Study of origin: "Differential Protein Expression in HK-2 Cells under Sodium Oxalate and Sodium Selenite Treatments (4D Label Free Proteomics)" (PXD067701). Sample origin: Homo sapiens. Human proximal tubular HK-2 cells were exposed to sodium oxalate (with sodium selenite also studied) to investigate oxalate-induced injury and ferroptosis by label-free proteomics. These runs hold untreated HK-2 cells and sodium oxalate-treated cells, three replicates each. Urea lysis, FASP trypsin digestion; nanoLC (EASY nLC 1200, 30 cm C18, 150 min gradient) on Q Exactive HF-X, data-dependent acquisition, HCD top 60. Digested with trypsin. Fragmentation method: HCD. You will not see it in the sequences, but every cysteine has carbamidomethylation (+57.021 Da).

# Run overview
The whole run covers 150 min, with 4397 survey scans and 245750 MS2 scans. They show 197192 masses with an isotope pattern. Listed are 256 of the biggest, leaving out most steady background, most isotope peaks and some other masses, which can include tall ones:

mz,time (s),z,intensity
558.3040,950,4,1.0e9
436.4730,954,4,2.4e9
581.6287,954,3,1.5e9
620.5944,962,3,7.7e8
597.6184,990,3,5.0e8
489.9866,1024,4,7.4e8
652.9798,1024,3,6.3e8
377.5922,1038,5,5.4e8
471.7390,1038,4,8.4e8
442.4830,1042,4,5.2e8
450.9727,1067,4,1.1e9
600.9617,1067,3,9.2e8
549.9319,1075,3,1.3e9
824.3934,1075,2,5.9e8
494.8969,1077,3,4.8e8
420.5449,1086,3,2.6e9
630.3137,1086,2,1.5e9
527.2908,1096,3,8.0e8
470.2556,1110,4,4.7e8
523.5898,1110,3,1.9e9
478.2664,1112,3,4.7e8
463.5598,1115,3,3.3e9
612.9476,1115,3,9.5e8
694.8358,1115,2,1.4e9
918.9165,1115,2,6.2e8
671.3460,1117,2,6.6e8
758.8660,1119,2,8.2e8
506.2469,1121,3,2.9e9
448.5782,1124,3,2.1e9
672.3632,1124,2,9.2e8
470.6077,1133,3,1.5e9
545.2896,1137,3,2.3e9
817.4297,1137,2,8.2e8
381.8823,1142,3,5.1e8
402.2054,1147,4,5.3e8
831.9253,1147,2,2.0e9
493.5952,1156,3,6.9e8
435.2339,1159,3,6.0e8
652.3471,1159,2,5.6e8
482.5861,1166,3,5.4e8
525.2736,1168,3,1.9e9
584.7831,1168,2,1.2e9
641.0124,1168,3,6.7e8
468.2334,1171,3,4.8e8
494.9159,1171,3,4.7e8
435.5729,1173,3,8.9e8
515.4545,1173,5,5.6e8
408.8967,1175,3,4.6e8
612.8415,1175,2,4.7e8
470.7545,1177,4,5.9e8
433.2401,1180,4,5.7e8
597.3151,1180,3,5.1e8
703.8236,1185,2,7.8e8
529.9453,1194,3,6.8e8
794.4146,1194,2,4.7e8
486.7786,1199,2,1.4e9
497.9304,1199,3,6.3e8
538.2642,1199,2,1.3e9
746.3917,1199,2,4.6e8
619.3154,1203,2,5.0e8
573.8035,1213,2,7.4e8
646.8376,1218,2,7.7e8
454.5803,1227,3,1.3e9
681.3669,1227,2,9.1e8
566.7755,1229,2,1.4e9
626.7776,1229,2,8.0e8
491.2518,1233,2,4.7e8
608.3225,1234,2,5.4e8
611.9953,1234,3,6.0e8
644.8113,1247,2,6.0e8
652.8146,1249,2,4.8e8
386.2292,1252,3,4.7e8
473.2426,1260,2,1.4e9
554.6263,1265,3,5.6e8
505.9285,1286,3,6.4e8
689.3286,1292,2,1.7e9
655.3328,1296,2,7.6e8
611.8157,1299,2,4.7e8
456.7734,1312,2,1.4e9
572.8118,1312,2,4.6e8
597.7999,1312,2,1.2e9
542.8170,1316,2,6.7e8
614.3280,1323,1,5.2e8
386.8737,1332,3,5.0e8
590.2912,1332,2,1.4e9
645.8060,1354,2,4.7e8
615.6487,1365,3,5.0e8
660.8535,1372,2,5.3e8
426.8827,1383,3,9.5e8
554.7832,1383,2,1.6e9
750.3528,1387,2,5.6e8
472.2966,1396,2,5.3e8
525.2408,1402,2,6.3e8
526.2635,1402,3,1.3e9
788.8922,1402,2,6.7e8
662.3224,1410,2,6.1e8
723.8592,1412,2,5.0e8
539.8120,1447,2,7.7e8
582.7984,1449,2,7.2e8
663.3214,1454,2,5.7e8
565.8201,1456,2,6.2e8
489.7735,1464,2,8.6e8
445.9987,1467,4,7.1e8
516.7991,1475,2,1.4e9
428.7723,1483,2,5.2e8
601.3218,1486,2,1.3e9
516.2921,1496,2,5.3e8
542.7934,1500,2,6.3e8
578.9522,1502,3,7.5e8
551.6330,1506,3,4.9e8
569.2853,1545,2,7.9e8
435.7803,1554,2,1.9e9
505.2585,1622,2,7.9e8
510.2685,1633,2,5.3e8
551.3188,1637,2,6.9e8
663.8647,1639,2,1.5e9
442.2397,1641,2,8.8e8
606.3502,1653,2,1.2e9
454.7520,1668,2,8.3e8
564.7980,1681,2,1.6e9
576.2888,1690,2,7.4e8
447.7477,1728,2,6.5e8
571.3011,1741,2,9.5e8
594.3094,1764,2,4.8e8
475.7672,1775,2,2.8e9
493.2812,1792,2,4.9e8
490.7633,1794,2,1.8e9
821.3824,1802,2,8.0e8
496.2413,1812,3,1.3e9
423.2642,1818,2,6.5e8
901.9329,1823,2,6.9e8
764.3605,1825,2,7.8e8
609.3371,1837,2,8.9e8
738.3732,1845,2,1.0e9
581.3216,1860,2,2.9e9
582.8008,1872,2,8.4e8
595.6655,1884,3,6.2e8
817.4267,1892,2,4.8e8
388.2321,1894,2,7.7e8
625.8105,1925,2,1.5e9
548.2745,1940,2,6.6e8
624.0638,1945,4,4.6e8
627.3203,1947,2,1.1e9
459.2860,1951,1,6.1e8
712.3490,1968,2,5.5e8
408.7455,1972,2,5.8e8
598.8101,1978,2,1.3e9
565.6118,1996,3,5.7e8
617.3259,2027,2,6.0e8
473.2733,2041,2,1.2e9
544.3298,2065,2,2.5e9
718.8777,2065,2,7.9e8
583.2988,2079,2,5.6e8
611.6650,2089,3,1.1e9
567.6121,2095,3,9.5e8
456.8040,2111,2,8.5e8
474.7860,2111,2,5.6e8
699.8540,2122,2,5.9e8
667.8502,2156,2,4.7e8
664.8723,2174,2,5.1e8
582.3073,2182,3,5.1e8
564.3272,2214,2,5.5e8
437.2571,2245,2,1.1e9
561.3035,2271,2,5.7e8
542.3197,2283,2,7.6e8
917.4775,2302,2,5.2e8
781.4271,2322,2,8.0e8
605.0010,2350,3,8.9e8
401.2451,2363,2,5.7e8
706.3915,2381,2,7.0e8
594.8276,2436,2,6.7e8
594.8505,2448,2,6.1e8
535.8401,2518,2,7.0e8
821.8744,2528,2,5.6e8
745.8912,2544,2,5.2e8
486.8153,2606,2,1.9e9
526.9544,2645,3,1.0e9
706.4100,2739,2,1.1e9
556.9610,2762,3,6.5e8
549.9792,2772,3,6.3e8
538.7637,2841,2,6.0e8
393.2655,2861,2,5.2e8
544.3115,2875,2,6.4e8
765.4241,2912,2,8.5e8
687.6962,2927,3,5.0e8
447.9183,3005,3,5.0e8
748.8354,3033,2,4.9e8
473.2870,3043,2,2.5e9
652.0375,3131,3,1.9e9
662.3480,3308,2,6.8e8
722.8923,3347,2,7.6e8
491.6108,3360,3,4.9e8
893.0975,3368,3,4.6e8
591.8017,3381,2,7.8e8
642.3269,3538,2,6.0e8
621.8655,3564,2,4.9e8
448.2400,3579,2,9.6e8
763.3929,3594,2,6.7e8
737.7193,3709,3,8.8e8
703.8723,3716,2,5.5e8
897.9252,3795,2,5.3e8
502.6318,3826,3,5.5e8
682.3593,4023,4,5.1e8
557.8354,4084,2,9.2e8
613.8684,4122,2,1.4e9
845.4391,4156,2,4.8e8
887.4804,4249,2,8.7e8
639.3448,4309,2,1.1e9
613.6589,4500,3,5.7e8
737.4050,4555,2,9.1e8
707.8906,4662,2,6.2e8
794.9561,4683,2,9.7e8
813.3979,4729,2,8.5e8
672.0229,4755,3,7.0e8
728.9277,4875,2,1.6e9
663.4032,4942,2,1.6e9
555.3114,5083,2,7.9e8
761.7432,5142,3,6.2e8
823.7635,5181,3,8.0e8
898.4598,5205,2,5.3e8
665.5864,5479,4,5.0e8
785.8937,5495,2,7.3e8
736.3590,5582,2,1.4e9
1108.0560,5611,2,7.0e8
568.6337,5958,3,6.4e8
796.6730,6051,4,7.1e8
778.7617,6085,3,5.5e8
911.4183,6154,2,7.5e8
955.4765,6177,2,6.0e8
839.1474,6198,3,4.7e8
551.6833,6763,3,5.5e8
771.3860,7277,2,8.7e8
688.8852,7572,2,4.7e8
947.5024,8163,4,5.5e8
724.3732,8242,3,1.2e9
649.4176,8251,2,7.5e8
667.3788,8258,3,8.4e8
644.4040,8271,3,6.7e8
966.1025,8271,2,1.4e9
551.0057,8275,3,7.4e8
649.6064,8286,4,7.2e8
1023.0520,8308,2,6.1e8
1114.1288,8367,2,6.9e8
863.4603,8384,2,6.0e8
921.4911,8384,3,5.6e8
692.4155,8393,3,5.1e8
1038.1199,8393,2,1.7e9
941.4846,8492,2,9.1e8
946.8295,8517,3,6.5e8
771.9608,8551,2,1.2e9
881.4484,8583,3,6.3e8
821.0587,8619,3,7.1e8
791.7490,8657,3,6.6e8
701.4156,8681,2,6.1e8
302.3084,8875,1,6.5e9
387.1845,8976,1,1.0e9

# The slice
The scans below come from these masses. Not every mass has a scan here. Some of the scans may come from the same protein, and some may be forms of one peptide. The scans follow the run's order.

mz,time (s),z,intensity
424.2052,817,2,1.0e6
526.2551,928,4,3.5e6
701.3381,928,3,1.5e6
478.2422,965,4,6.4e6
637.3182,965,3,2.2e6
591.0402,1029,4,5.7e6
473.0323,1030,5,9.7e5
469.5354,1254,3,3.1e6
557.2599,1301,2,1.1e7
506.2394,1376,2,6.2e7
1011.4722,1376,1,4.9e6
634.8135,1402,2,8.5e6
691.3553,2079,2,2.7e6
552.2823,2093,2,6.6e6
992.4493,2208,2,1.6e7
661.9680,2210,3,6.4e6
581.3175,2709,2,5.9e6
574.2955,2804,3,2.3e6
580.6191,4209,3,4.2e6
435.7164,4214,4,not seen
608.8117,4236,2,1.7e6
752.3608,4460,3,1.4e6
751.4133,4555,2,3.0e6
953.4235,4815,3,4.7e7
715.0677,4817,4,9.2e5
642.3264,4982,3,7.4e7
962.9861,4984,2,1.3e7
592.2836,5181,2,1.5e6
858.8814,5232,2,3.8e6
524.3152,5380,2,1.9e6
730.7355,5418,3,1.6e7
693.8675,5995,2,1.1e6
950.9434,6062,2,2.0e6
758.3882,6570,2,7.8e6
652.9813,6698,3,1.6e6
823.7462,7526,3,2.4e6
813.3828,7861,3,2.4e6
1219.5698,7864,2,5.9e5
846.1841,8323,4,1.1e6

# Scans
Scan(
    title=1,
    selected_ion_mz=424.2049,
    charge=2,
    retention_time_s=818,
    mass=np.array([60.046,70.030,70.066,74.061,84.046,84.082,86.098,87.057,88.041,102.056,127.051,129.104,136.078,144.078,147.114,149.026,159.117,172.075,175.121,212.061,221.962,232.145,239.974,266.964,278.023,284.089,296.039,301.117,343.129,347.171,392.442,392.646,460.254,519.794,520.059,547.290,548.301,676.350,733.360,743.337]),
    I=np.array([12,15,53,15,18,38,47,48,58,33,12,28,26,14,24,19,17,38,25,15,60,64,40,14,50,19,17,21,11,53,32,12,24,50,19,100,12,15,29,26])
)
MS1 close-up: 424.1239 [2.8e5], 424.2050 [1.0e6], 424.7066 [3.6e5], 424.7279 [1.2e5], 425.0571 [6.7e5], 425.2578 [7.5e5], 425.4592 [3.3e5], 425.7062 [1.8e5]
Possible identities:
- NGESLDGR	confident
Marked peaks: 175.121 y1, 232.145 y2, 347.171 y3, 460.254 y4, 547.290 y5, 733.360 y7, 172.075 b2, 301.117 b3, 284.089 b3-NH3, 87.057 a1, 144.078 a2, 60.046 imm S, 84.046 imm E-H2O, 86.098 imm L/I, 88.041 imm D, 102.056 imm E

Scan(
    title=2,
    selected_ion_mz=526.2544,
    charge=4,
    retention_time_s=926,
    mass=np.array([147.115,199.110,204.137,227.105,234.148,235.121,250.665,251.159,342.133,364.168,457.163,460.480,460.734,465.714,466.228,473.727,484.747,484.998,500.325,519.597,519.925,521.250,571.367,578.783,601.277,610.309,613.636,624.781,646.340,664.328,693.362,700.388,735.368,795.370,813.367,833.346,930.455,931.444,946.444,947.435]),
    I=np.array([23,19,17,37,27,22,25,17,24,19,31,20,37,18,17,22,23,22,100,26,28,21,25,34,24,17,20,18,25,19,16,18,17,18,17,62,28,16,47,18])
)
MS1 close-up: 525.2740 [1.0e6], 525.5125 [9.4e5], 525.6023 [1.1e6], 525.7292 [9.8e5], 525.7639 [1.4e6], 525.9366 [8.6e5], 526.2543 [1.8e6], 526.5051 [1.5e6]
Possible identities:
- LPEHPEGGEPEDDEAPAKGK	fairly confident
Marked peaks: 147.115 y1, 204.137 y2, 500.325 y5, 250.665 y5^2, 571.367 y6, 700.388 y7, 930.455 y9, 578.783 y11^2, 813.367 y16^2, 946.444 b9, 473.727 b9^2, 521.250 y10-H2O^2, 342.133 internal PED, 364.168 internal PEH, 457.163 internal PEDD

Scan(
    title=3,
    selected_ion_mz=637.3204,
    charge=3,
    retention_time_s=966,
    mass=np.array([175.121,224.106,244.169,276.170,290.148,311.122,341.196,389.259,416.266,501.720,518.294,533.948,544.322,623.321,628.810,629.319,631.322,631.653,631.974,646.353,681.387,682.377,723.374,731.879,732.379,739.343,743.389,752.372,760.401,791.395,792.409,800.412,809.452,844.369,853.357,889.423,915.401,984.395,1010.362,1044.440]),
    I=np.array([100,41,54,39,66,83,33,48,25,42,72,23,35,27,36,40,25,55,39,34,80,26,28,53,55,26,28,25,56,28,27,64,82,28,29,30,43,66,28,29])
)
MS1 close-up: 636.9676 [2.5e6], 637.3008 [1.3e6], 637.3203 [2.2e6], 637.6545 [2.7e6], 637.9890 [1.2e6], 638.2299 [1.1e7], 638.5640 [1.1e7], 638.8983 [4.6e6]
Possible identities:
- [Acetyl]-MHHGTGPQNVQHQLQR	confident
Marked peaks: 175.121 y1, 416.266 y3, 544.322 y4, 681.387 y5, 341.196 y5^2, 809.452 y6, 731.879 y13^2, 800.412 y14^2, 533.948 y14^3, 311.122 b2, 501.720 b9^2, 792.409 y6-NH3, 723.374 y13-NH3^2, 739.343 b13-NH3^2, 631.322 parent-H2O^3, 631.653 parent-NH3^3, 732.379 y13^2 M+1

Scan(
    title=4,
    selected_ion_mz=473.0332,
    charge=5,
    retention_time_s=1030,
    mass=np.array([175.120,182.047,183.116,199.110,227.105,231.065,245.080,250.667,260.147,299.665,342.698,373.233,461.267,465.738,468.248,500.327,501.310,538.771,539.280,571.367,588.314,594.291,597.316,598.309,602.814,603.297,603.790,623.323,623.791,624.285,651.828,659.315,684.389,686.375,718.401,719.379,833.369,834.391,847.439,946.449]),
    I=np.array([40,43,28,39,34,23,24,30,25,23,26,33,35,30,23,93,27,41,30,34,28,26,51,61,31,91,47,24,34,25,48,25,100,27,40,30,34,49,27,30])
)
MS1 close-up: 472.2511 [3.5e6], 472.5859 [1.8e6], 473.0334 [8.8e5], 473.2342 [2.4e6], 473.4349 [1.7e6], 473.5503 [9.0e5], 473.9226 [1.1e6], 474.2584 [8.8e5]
Compared with scan 2, this peptide measures about 259.14 Da heavier. Shared peaks include scan 2's y5, y5^2 and y6. Moved by the same mass, divided by the ion's charge: that scan's b9^2 to 603.297 (b11^2 here).
Possible identities:
- MKLPEHPEGGEPEDDEAPAKGK	fairly confident
Marked peaks: 500.327 y5, 250.667 y5^2, 571.367 y6, 465.738 y9^2, 260.147 b2, 373.233 b3, 538.771 b10^2, 603.297 b11^2, 651.828 b12^2, 594.291 b11-H2O^2

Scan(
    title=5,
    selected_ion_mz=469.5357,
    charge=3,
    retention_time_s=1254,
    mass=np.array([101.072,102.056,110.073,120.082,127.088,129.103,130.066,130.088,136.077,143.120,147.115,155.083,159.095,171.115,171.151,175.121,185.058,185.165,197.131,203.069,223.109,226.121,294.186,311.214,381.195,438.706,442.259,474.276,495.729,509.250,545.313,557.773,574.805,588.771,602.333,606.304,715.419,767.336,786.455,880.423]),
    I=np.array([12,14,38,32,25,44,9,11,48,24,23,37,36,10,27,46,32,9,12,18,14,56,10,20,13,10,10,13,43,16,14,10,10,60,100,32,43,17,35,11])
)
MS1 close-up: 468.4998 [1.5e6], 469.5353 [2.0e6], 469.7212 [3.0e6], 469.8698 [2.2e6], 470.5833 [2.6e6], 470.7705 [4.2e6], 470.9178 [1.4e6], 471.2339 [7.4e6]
Possible identities:
- DDWNDREWDR	confident
Marked peaks: 175.121 y1, 381.195 y5^2, 438.706 y6^2, 495.729 y7^2, 588.771 y8^2, 203.069 a2, 102.056 imm E, 159.095 imm W

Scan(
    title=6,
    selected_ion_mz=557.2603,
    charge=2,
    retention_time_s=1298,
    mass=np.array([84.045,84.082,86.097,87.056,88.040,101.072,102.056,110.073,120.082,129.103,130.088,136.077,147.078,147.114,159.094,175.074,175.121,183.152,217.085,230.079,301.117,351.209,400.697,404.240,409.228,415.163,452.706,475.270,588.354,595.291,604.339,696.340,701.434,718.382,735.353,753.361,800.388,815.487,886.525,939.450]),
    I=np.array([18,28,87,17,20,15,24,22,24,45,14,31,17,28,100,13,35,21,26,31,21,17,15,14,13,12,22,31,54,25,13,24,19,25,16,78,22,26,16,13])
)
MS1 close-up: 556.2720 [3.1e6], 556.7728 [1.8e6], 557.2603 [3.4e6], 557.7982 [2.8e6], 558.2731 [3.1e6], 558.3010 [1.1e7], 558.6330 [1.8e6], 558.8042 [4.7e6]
Possible identities:
- SSWGTGESFR	confident
Marked peaks: 175.121 y1, 409.228 y3, 595.291 y5, 696.340 y6, 753.361 y7, 939.450 y8, 175.074 b2, 735.353 y7-H2O, 147.078 a2, 84.045 imm E-H2O, 102.056 imm E, 120.082 imm F, 159.094 imm W

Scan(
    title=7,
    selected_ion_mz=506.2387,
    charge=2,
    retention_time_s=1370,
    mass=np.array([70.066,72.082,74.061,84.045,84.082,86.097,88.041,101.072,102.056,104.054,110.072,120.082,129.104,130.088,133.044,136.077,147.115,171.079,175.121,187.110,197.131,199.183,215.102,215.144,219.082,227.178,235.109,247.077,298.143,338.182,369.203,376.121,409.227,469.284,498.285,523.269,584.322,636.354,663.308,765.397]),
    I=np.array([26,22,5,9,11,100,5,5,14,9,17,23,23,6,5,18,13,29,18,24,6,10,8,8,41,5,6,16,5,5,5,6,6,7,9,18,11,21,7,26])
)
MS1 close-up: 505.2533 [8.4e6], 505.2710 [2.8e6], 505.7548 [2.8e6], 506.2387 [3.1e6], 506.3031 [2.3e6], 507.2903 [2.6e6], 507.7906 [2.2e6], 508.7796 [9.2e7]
Possible identities:
- DMEINAYR	confident
Marked peaks: 175.121 y1, 338.182 y2, 409.227 y3, 523.269 y4, 636.354 y5, 765.397 y6, 247.077 b2, 376.121 b3, 88.041 a1, 219.082 a2, 235.109 internal AY, 84.045 imm E-H2O, 86.097 imm L/I, 102.056 imm E, 104.054 imm M, 136.077 imm Y

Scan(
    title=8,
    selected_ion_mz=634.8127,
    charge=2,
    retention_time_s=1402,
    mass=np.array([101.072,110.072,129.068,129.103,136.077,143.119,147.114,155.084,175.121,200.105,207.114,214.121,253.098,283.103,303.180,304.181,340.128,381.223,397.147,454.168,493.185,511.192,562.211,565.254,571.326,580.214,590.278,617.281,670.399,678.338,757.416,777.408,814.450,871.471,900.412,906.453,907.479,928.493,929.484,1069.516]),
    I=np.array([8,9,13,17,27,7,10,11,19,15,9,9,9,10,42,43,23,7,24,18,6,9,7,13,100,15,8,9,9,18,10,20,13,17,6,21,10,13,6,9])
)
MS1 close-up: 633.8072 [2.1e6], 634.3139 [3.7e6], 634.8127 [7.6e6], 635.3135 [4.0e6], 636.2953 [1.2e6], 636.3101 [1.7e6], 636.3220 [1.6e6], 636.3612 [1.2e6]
Possible identities:
- GAAYEVLSDSEK	confident
Marked peaks: 147.114 y1, 565.254 y5, 678.338 y6, 777.408 y7, 906.453 y8, 1069.516 y9, 129.068 b2, 200.105 b3, 129.103 y1-H2O, 101.072 a2, 136.077 imm Y

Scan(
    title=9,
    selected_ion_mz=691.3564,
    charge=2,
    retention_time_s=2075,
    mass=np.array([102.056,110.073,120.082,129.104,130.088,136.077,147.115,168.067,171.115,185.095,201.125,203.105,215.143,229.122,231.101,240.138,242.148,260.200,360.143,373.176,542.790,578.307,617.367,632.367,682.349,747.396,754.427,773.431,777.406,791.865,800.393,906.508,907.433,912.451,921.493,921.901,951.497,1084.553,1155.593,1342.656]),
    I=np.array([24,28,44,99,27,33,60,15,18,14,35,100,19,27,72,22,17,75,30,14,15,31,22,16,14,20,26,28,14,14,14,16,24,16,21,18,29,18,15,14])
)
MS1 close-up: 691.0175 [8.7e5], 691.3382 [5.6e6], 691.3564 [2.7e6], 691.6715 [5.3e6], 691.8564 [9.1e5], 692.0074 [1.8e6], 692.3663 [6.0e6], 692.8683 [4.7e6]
Possible identities:
- LGAAYEVLSDSEK	tentative
Marked peaks: 147.115 y1, 777.406 y7, 171.115 b2, 242.148 b3, 129.104 y1-H2O, 130.088 y1-NH3, 682.349 parent-H2O^2, 102.056 imm E, 136.077 imm Y

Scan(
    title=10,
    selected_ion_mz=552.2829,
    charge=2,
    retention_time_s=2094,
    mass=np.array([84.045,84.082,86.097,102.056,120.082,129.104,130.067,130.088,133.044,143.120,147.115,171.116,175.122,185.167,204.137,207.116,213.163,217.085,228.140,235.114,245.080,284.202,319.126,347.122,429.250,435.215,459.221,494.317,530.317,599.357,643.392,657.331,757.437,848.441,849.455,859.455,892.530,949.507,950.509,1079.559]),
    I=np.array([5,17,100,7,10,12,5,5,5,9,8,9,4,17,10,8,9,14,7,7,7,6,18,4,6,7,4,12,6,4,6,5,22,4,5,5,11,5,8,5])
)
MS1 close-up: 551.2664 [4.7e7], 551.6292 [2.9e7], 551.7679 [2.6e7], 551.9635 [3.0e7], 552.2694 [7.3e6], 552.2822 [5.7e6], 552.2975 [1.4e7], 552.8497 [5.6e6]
Possible identities:
- CWNLQNIR	doubtful
Marked peaks: 175.122 y1, 643.392 y5, 757.437 y6, 347.122 b2, 133.044 a1, 319.126 a2, 84.045 imm Q-NH3, 86.097 imm L/I

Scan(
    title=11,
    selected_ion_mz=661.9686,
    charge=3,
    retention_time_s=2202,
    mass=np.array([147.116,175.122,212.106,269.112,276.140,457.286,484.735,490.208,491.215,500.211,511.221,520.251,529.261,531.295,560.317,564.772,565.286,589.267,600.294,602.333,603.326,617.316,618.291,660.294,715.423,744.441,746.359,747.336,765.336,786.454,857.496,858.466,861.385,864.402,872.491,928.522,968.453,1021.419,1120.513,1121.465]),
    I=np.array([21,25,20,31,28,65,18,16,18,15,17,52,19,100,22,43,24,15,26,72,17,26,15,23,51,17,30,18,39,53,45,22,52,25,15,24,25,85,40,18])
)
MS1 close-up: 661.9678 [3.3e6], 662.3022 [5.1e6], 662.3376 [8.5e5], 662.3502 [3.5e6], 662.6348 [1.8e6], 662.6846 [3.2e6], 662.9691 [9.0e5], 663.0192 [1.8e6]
Possible identities:
- FQMTQEVVCDECPNVK	confident
Marked peaks: 147.116 y1, 457.286 y4, 617.316 y5, 746.359 y6, 861.385 y7, 1021.419 y8, 511.221 y8^2, 276.140 b2, 765.336 b6, 864.402 b7, 600.294 y5-NH3
Likely co-fragmented peptide: SGASGASAAPAASAAAALAPSATR/3 at m/z 662.35, with 175.122 y1, 531.295 y5, 589.267 b8, 602.333 y6, 715.423 y7, 786.454 y8, 857.496 y9

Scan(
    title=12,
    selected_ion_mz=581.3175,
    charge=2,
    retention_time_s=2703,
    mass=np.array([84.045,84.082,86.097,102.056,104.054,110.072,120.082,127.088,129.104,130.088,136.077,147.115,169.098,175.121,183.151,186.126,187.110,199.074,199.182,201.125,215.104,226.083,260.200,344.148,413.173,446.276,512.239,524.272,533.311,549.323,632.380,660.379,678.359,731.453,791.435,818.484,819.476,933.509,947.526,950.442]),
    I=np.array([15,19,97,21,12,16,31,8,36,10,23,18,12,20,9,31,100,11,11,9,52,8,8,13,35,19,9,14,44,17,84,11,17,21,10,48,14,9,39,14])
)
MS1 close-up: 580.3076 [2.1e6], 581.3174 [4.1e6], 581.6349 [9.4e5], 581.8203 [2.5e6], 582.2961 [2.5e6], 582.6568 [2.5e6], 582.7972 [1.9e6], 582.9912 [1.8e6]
Possible identities:
- DVESVVSGTLR	confident
Marked peaks: 175.121 y1, 446.276 y4, 533.311 y5, 632.380 y6, 731.453 y7, 818.484 y8, 947.526 y9, 215.104 b2, 344.148 b3, 413.173 b4-H2O, 512.239 b5-H2O, 187.110 a2, 84.045 imm E-H2O, 86.097 imm L/I, 102.056 imm E

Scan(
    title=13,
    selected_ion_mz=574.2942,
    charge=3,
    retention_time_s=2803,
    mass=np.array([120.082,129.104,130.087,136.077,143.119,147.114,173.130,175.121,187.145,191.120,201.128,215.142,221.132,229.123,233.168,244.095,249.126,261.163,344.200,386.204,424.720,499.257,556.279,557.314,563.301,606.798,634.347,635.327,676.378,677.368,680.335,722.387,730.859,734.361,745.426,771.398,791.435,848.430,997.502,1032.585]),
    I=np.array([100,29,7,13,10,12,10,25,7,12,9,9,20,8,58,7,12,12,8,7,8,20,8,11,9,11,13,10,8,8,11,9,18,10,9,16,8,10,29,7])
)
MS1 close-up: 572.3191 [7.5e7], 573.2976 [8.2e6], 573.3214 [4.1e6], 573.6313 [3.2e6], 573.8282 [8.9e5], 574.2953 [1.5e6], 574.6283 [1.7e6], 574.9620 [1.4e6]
Possible identities:
- FITFTNPEHASVAMR	confident
Marked peaks: 175.121 y1, 563.301 y5, 634.347 y6, 771.398 y7, 386.204 y7^2, 997.502 y9, 499.257 y9^2, 556.279 y10^2, 606.798 y11^2, 680.335 y12^2, 730.859 y13^2, 261.163 b2, 344.200 b3-H2O, 233.168 a2, 187.145 internal IT-CO, 215.142 internal IT, 221.132 internal TF-CO, 249.126 internal TF, 120.082 imm F

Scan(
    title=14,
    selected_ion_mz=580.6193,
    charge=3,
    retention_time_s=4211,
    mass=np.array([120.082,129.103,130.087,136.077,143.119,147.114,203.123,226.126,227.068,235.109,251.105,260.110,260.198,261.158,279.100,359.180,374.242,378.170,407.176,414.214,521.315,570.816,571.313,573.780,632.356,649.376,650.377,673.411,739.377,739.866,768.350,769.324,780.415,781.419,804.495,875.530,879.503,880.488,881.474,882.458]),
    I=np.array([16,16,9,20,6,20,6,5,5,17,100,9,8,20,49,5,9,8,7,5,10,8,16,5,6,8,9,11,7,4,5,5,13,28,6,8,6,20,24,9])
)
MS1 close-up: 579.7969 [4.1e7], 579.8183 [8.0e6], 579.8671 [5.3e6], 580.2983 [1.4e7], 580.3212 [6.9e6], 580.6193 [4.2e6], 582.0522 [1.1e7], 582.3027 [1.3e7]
Possible identities:
- DFFLAHKDEEWFR	tentative
- QPFDPICTGETAYLK	doubtful
More than one sequence is compatible with the scan.
Marked peaks for the first candidate: 573.780 y8^2, 739.377 y11^2, 235.109 a2, 120.082 imm F

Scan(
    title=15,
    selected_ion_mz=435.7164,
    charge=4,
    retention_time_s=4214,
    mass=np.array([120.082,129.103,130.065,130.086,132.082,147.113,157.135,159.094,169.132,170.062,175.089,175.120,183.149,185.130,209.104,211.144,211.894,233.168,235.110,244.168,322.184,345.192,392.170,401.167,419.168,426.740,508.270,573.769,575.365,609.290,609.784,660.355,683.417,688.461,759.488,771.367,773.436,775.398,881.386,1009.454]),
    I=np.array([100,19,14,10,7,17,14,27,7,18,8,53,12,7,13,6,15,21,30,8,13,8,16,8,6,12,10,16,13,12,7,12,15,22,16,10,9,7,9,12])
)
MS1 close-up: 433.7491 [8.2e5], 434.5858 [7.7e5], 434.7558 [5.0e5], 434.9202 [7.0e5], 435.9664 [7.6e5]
Possible identities:
- DFFLAHKDEEWFR	confident
Marked peaks: 175.120 y1, 322.184 y2, 508.270 y3, 881.386 y6, 1009.454 y7, 573.769 y8^2, 609.290 y9^2, 235.110 a2, 157.135 internal LA-CO, 185.130 internal LA, 209.104 internal AH, 120.082 imm F, 159.094 imm W

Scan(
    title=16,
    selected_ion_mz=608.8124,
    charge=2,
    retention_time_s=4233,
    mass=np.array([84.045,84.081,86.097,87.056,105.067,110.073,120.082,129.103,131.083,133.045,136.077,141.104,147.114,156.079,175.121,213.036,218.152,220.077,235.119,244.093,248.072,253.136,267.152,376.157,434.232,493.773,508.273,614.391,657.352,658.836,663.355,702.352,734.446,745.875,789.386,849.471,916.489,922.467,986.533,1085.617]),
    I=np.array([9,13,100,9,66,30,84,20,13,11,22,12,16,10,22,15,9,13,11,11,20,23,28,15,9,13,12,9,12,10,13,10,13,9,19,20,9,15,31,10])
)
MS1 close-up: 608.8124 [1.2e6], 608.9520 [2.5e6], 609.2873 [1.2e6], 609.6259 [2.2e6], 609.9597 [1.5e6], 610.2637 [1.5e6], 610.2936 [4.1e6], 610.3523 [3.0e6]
Possible identities:
- FFNNFLTDAK	leaning
Marked peaks: 147.114 y1, 218.152 y2, 434.232 y4, 922.467 y8, 129.103 y1-H2O, 267.152 a2, 84.081 imm K-NH3, 86.097 imm L/I, 87.056 imm N, 120.082 imm F

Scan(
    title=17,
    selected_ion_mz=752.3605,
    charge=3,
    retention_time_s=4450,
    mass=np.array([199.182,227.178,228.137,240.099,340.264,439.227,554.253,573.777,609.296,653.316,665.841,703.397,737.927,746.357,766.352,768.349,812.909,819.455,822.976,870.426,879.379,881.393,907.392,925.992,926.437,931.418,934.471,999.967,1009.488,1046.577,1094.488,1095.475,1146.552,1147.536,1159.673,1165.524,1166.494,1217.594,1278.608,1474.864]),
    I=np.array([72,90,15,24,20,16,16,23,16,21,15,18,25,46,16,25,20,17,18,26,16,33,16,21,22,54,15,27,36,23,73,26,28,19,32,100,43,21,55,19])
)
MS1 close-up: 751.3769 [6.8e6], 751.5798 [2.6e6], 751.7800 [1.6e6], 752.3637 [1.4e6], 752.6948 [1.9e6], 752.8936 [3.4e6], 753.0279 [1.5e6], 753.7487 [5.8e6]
Compared with scan 15, this peptide measures about 515.22 Da heavier. The peaks in common include that scan's y6, y8^2 and y9^2.
Possible identities:
- QQMQDFFLAHKDEEWFR	confident
Marked peaks: 766.352 y5, 881.393 y6, 1009.488 y7, 1146.552 y8, 573.777 y8^2, 1217.594 y9, 609.296 y9^2, 665.841 y10^2, 812.909 y12^2, 870.426 y13^2, 999.967 y15^2, 240.099 b2-NH3, 907.392 b7-H2O, 746.357 parent-H2O^3

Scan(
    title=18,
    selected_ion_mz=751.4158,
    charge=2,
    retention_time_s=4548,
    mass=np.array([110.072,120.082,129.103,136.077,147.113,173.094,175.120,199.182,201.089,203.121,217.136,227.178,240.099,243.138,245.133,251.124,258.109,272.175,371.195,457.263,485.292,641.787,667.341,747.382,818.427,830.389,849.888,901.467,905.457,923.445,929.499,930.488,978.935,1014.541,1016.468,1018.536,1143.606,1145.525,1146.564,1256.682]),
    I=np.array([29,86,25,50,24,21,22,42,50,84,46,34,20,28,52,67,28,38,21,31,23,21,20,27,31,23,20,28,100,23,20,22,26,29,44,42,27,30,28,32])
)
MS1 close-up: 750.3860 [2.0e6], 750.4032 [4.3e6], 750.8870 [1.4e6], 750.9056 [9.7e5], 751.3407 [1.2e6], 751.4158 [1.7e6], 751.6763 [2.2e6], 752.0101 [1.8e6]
Possible identities:
- LLEQISAFDNVPR	confident
Marked peaks: 175.120 y1, 272.175 y2, 485.292 y4, 747.382 y6, 818.427 y7, 905.457 y8, 1018.536 y9, 227.178 b2, 199.182 a2, 371.195 internal LEQ, 120.082 imm F

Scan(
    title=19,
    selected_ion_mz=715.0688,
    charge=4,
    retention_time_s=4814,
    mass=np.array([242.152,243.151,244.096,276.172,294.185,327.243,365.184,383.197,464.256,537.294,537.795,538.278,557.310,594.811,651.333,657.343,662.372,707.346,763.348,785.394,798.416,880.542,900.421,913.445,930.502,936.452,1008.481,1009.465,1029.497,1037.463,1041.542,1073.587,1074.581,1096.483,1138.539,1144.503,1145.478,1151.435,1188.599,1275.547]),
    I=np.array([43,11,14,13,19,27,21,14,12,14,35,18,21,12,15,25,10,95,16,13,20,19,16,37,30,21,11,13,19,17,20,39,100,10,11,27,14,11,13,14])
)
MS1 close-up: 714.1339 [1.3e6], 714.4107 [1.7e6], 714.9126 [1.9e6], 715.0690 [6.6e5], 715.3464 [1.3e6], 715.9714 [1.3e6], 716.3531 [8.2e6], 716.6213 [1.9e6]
Possible identities:
- [Acetyl]-ADVLDLHEAGGEDFAMDEDGDESIHK	tentative
Marked peaks: 785.394 y7, 900.421 y8, 651.333 b6-H2O

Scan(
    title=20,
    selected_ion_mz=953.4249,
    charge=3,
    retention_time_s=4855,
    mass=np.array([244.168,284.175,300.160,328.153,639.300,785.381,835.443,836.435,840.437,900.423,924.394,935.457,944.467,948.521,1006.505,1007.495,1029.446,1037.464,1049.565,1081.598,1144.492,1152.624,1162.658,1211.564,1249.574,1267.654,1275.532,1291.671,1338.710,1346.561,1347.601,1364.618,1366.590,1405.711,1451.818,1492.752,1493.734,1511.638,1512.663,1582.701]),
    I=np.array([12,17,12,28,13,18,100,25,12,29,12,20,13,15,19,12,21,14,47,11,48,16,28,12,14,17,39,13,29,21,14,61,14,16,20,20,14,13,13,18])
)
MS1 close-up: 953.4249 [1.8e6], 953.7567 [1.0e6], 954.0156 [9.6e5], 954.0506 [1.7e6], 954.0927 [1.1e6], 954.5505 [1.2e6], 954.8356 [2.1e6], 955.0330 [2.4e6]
Possible identities: unidentified

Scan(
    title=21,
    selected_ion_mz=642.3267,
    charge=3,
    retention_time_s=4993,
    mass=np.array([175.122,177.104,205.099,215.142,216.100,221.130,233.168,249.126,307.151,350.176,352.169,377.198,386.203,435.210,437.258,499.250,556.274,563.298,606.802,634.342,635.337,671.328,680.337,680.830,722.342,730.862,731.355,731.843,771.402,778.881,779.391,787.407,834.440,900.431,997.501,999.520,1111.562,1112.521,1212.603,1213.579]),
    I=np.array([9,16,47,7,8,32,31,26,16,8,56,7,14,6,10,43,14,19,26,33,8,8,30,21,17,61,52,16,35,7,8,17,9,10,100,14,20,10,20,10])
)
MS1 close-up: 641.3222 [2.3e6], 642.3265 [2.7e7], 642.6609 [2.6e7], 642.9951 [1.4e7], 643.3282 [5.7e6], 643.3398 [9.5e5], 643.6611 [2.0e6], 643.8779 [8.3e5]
Compared with scan 13, this peptide measures about 204.10 Da heavier. The peaks in common include scan 13's y7, y7^2, y9, y9^2, y10^2, y11^2, y12^2 and y13^2.
Possible identities:
- FGFITFTNPEHASVAMR	confident
Marked peaks: 175.122 y1, 377.198 y3, 563.298 y5, 634.342 y6, 771.402 y7, 386.203 y7^2, 900.431 y8, 997.501 y9, 499.250 y9^2, 1111.562 y10, 556.274 y10^2, 1212.603 y11, 606.802 y11^2, 680.337 y12^2, 730.862 y13^2, 787.407 y14^2, 205.099 b2, 352.169 b3, 671.328 y12-H2O^2, 722.342 y13-NH3^2, 778.881 y14-NH3^2, 177.104 a2, 215.142 internal IT, 216.100 internal TN, 221.130 internal TF-CO, 249.126 internal TF, 350.176 internal TFT

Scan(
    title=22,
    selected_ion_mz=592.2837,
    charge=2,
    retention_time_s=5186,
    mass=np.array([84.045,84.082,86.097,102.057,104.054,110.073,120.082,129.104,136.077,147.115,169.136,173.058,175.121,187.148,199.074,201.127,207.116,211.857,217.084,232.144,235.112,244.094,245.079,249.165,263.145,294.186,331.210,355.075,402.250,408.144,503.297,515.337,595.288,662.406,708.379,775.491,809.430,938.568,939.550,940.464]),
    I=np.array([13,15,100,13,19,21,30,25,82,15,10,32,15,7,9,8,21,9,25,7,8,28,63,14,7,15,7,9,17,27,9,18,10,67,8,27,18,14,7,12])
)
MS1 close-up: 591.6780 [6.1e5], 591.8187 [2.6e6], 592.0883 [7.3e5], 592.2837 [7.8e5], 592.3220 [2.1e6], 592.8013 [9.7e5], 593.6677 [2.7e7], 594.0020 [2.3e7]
Possible identities:
- DGAMTIWDFK	confident
Marked peaks: 147.115 y1, 294.186 y2, 595.288 y4, 708.379 y5, 809.430 y6, 940.464 y7, 173.058 b2, 244.094 b3, 129.104 y1-H2O, 84.082 imm K-NH3, 86.097 imm L/I, 104.054 imm M, 120.082 imm F

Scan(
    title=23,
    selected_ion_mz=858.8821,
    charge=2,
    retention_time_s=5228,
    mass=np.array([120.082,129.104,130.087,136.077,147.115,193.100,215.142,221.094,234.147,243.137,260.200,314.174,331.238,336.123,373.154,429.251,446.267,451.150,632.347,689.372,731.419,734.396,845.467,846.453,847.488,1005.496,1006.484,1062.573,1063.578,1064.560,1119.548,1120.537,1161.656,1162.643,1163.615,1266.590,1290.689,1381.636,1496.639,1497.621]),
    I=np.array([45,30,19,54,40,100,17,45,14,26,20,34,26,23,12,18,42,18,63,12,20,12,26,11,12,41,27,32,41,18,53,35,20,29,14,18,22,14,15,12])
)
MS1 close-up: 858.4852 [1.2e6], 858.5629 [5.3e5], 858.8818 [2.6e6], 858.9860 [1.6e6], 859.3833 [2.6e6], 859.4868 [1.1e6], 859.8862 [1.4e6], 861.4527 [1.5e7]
Possible identities:
- GYDDFNCNVWDALK	confident
Marked peaks: 147.115 y1, 260.200 y2, 331.238 y3, 446.267 y4, 632.347 y5, 731.419 y6, 845.467 y7, 1005.496 y8, 1119.548 y9, 1381.636 y11, 221.094 b2, 336.123 b3, 451.150 b4, 129.104 y1-H2O, 130.087 y1-NH3, 193.100 a2, 373.154 internal WDA, 120.082 imm F, 136.077 imm Y

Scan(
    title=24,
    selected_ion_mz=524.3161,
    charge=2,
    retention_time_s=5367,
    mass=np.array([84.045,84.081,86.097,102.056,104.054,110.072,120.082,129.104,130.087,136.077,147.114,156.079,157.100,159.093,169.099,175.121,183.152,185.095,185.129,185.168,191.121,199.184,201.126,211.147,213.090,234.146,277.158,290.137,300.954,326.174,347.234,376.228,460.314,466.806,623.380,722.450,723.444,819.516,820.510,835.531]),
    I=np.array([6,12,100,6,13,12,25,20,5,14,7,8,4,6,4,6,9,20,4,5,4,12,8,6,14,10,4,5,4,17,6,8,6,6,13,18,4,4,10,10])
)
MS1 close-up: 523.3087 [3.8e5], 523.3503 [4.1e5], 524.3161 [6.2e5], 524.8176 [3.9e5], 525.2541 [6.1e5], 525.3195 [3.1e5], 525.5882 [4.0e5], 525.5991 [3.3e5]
Possible identities:
- DPLVYLLSK	confident
Marked peaks: 147.114 y1, 234.146 y2, 347.234 y3, 460.314 y4, 623.380 y5, 722.450 y6, 835.531 y7, 213.090 b2, 326.174 b3, 129.104 y1-H2O, 130.087 y1-NH3, 185.095 a2, 183.152 internal PL-CO, 201.126 internal LS, 211.147 internal PL, 277.158 internal YL, 376.228 internal LVY, 84.081 imm K-NH3, 86.097 imm L/I, 136.077 imm Y

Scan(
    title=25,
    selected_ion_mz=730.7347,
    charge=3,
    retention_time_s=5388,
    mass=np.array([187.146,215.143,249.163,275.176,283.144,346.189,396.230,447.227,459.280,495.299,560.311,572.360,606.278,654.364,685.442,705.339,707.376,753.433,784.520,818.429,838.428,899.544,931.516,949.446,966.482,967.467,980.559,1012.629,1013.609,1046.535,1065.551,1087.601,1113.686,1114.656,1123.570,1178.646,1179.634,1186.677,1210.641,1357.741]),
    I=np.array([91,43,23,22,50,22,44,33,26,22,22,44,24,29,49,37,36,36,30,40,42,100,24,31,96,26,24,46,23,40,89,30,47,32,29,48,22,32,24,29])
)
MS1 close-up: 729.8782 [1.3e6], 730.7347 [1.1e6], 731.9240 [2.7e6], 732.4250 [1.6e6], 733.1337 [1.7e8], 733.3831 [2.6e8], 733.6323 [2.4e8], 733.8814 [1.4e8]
Possible identities:
- TIFTQEIFTEQVVTAHAVR	fairly confident
Marked peaks: 654.364 y6, 753.433 y7, 980.559 y9, 1210.641 y11, 1357.741 y12, 215.143 b2, 187.146 a2

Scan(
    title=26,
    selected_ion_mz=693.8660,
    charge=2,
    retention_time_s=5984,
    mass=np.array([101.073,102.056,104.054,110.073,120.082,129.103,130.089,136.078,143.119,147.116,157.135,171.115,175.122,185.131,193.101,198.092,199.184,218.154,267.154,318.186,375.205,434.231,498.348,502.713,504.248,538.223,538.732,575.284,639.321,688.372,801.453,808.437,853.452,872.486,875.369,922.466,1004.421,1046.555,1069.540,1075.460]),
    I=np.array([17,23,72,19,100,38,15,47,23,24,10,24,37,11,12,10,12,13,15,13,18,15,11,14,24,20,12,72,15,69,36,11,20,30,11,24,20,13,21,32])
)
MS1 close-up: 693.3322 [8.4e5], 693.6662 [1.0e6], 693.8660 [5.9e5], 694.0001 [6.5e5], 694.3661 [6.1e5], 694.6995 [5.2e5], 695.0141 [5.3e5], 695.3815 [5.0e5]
Possible identities:
- VAFFNNFLTDAK	fairly confident
Marked peaks: 147.116 y1, 218.154 y2, 434.231 y4, 808.437 y7, 922.466 y8, 1069.540 y9, 171.115 b2, 318.186 b3, 129.103 y1-H2O, 130.089 y1-NH3, 143.119 a2, 375.205 internal NFL, 120.082 imm F

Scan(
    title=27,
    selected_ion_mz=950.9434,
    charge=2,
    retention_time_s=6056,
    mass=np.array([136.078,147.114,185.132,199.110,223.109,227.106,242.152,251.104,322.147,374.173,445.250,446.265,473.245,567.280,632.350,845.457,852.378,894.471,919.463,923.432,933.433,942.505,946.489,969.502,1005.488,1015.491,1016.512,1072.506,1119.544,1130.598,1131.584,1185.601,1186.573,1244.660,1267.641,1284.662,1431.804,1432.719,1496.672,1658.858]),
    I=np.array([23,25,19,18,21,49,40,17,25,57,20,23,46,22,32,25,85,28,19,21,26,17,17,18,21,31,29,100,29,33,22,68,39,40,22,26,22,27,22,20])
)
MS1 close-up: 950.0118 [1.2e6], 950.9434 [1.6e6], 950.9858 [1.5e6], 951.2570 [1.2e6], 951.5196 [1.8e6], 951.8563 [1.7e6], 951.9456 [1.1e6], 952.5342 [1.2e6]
Relative to scan 23, the neutral mass is about 184.12 Da heavier. The peaks in common include scan 23's y1, y4, y5, y7, y8 and y9.
Possible identities:
- LAGYDDFNCNVWDALK	confident
Marked peaks: 147.114 y1, 446.265 y4, 632.350 y5, 845.457 y7, 1005.488 y8, 1119.544 y9, 1496.672 y12, 185.132 b2, 242.152 b3, 136.078 imm Y

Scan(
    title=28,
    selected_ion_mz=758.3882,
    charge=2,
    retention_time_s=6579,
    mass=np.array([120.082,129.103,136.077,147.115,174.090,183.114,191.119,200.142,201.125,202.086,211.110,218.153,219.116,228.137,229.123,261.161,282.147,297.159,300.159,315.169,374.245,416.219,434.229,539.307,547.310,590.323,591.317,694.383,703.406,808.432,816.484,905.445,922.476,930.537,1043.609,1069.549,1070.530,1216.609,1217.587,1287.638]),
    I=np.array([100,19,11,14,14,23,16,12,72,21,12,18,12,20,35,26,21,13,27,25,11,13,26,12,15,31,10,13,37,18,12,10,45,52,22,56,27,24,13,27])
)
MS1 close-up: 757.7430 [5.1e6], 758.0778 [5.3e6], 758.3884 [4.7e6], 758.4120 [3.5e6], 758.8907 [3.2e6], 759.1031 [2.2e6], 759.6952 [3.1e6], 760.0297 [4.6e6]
Against scan 26, this peptide measures about 129.04 Da heavier. The peaks in common include scan 26's y1, y2, y4, y7, y8 and y9. Shifted by that mass: scan 26's b2 to 300.159 (b3 here).
Possible identities:
- EVAFFNNFLTDAK	confident
Marked peaks: 147.115 y1, 218.153 y2, 434.229 y4, 547.310 y5, 694.383 y6, 808.432 y7, 922.476 y8, 1069.549 y9, 1216.609 y10, 1287.638 y11, 229.123 b2, 300.159 b3, 129.103 y1-H2O, 200.142 y2-H2O, 315.169 y3-H2O, 416.219 y4-H2O, 905.445 y8-NH3, 211.110 b2-H2O, 282.147 b3-H2O, 201.125 a2, 191.119 internal AF-CO, 219.116 internal AF, 261.161 internal FL, 120.082 imm F

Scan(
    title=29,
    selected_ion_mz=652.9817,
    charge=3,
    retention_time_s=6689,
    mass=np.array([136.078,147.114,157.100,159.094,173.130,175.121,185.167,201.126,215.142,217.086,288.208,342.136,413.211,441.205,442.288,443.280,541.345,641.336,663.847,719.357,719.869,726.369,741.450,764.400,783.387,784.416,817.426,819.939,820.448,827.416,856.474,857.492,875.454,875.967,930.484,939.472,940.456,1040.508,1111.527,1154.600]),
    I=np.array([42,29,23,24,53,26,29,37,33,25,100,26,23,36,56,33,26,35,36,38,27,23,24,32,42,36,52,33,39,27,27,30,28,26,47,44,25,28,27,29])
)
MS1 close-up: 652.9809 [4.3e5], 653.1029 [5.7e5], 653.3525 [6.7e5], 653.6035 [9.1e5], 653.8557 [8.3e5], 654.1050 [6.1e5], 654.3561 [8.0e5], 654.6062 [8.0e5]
Possible identities:
- GVTDDGMAVATGSWDSFLK	leaning
Marked peaks: 147.114 y1, 939.472 y8, 1040.508 y9, 1111.527 y10, 641.336 y12^2, 157.100 b2, 726.369 y14-H2O^2, 159.094 imm W

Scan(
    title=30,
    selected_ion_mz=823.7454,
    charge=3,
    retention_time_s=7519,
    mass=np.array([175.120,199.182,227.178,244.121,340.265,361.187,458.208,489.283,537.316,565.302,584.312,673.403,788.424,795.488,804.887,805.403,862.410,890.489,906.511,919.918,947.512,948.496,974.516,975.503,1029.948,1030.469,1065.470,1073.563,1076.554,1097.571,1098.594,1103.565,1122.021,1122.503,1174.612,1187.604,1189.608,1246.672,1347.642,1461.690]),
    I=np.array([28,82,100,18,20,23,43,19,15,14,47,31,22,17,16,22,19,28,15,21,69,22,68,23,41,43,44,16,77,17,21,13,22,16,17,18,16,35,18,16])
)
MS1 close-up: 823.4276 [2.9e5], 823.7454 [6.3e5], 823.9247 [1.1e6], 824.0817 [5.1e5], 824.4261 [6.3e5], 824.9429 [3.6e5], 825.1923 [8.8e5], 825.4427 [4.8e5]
Possible identities:
- LLLAGYDDFNCNVWDALKADR	confident
Marked peaks: 175.120 y1, 361.187 y3, 489.283 y4, 673.403 y6, 788.424 y7, 974.516 y8, 1073.563 y9, 1187.604 y10, 1347.642 y11, 1461.690 y12, 804.887 y13^2, 862.410 y14^2, 919.918 y15^2, 1029.948 y17^2, 1065.470 y18^2, 1122.021 y19^2, 227.178 b2, 340.265 b3, 199.182 a2

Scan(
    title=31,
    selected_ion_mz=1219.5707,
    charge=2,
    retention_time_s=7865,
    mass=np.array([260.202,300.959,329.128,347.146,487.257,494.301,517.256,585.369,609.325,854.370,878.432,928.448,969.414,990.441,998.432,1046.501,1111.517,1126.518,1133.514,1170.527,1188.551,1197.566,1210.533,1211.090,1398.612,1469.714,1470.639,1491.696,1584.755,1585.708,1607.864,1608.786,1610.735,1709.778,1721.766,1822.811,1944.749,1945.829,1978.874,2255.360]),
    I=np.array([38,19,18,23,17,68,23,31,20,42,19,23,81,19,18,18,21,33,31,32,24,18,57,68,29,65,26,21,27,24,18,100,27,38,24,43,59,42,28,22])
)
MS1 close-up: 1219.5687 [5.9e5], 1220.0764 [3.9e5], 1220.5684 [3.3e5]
Possible identities:
- VSCLGVTDDGMAVATGSWDSFLK with a sodium ion in place of a proton (+21.982 Da) (unlocalised)	fairly confident
Marked peaks: 260.202 y2, 494.301 y4, 609.325 y5, 1469.714 y14, 1584.755 y15, 1721.766 y16, 1822.811 y17, 1978.874 y19, 1046.501 y20^2, 1126.518 y21^2, 347.146 b3, 517.256 b5, 854.370 b8, 969.414 b9, 1398.612 b14, 329.128 b3-H2O, 1210.533 parent-H2O^2

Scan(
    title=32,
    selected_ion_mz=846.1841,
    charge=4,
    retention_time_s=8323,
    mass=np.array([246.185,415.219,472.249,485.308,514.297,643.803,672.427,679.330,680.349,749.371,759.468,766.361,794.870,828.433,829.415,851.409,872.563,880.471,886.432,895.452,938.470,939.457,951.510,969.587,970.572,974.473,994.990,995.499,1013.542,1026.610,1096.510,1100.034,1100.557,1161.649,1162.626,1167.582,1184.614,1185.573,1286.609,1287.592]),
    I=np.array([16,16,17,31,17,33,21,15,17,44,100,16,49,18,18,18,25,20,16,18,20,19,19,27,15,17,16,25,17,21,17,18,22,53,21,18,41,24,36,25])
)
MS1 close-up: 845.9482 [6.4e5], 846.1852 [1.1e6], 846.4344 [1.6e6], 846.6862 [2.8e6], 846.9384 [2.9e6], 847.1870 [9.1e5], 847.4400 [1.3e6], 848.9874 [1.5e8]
Possible identities:
- FVGGLNFNTDEQALEDHFSSFGPISEVVVVK	tentative
Marked peaks: 246.185 y2, 672.427 y6, 759.468 y7, 969.587 y9, 485.308 y9^2, 1026.610 y10, 938.470 y17^2, 415.219 internal SEVV

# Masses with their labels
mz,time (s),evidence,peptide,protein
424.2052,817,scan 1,NGESLDGR,RBM3
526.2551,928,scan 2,LPEHPEGGEPEDDEAPAKGK,LYAR
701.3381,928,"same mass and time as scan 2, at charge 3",LPEHPEGGEPEDDEAPAKGK,LYAR
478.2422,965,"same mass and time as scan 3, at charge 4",[Acetyl]-MHHGTGPQNVQHQLQR,EP400
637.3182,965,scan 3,[Acetyl]-MHHGTGPQNVQHQLQR,EP400
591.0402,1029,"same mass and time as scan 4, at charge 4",MKLPEHPEGGEPEDDEAPAKGK,LYAR
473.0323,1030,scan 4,MKLPEHPEGGEPEDDEAPAKGK,LYAR
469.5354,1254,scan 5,DDWNDREWDR,SRRT
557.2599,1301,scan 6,SSWGTGESFR,LMNB2
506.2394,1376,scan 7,DMEINAYR,LMNB2
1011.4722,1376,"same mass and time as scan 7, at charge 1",DMEINAYR,LMNB2
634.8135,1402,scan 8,GAAYEVLSDSEK,DNAJB11
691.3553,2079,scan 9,LGAAYEVLSDSEK (only a guess),"DNAJB11, if the peptide is right"
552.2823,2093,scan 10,CWNLQNIR (only a guess),"SRRT, if the peptide is right"
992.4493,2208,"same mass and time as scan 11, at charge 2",FQMTQEVVCDECPNVK,DNAJB11
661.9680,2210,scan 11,FQMTQEVVCDECPNVK,DNAJB11
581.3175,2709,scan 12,DVESVVSGTLR,ALDH4A1
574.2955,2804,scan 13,FITFTNPEHASVAMR,RBM3
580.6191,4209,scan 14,DFFLAHKDEEWFR (only a guess),"SRRT, if the peptide is right"
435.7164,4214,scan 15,DFFLAHKDEEWFR,SRRT
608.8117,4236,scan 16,FFNNFLTDAK (uncertain),"SRRT, if the peptide is right"
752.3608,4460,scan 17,QQMQDFFLAHKDEEWFR,SRRT
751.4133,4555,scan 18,LLEQISAFDNVPR,LYAR
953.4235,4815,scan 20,unknown,-
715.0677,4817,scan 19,[Acetyl]-ADVLDLHEAGGEDFAMDEDGDESIHK (uncertain),"RBM8A, if the peptide is right"
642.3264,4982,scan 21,FGFITFTNPEHASVAMR,RBM3
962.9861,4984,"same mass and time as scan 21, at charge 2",FGFITFTNPEHASVAMR,RBM3
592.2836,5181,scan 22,DGAMTIWDFK,ARPC1A
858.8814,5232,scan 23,GYDDFNCNVWDALK,GNB1
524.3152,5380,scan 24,DPLVYLLSK,TUBGCP2
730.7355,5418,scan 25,TIFTQEIFTEQVVTAHAVR,INTS2
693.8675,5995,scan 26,VAFFNNFLTDAK,SRRT
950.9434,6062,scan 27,LAGYDDFNCNVWDALK,GNB1
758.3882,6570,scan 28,EVAFFNNFLTDAK,SRRT
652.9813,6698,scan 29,GVTDDGMAVATGSWDSFLK (uncertain),"GNB1 (or a close relative), if the peptide is right"
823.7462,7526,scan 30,LLLAGYDDFNCNVWDALKADR,GNB1
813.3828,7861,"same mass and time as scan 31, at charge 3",VSCLGVTDDGMAVATGSWDSFLK with a sodium ion in place of a proton (+21.982 Da); the site is not settled,GNB1 (or a close relative)
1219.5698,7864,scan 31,VSCLGVTDDGMAVATGSWDSFLK + a sodium ion in place of a proton (+21.982 Da) (site open),GNB1 (or a close relative)
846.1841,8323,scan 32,FVGGLNFNTDEQALEDHFSSFGPISEVVVVK (uncertain),"RBM3, if the peptide is right"

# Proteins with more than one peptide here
- Scans 1, 13 and 21: 3 peptides of RNA-binding protein 3 (RBM3, P98179). These scans cover residues 49-65 and 68-75 of its 157 residues. Scan 32 may belong here too.
- Scans 2, 4 and 18: 3 peptides of Cell growth-regulating nucleolar protein (LYAR, Q9NX58). These scans cover residues 97-109 and 287-308 of its 379 residues.
- Scans 5, 15, 17, 26 and 28: 5 peptides of Serrate RNA effector molecule homolog (SRRT, Q9BXP5). These scans cover residues 36-45, 182-198 and 746-758 of its 876 residues. Scans 10, 14 and 16 may belong here too.
- Scans 6 and 7: 2 peptides of Lamin-B2 (LMNB2, Q03252). These scans cover residues 385-392 and 552-561 of its 620 residues.
- Scans 8 and 11: 2 peptides of DnaJ homolog subfamily B member 11 (DNAJB11, Q9UBS4). These scans cover residues 71-82 and 185-200 of its 358 residues. Scan 9 may belong here too.
- Scans 23, 27, 30 and 31: 4 peptides of Guanine nucleotide-binding protein G(I)/G(S)/G(T) subunit beta-1 (GNB1, P62873). These scans cover residues 284-304 and 315-337 of its 340 residues. 1 of the peptides could also come from a close relative. Scan 29 may belong here too.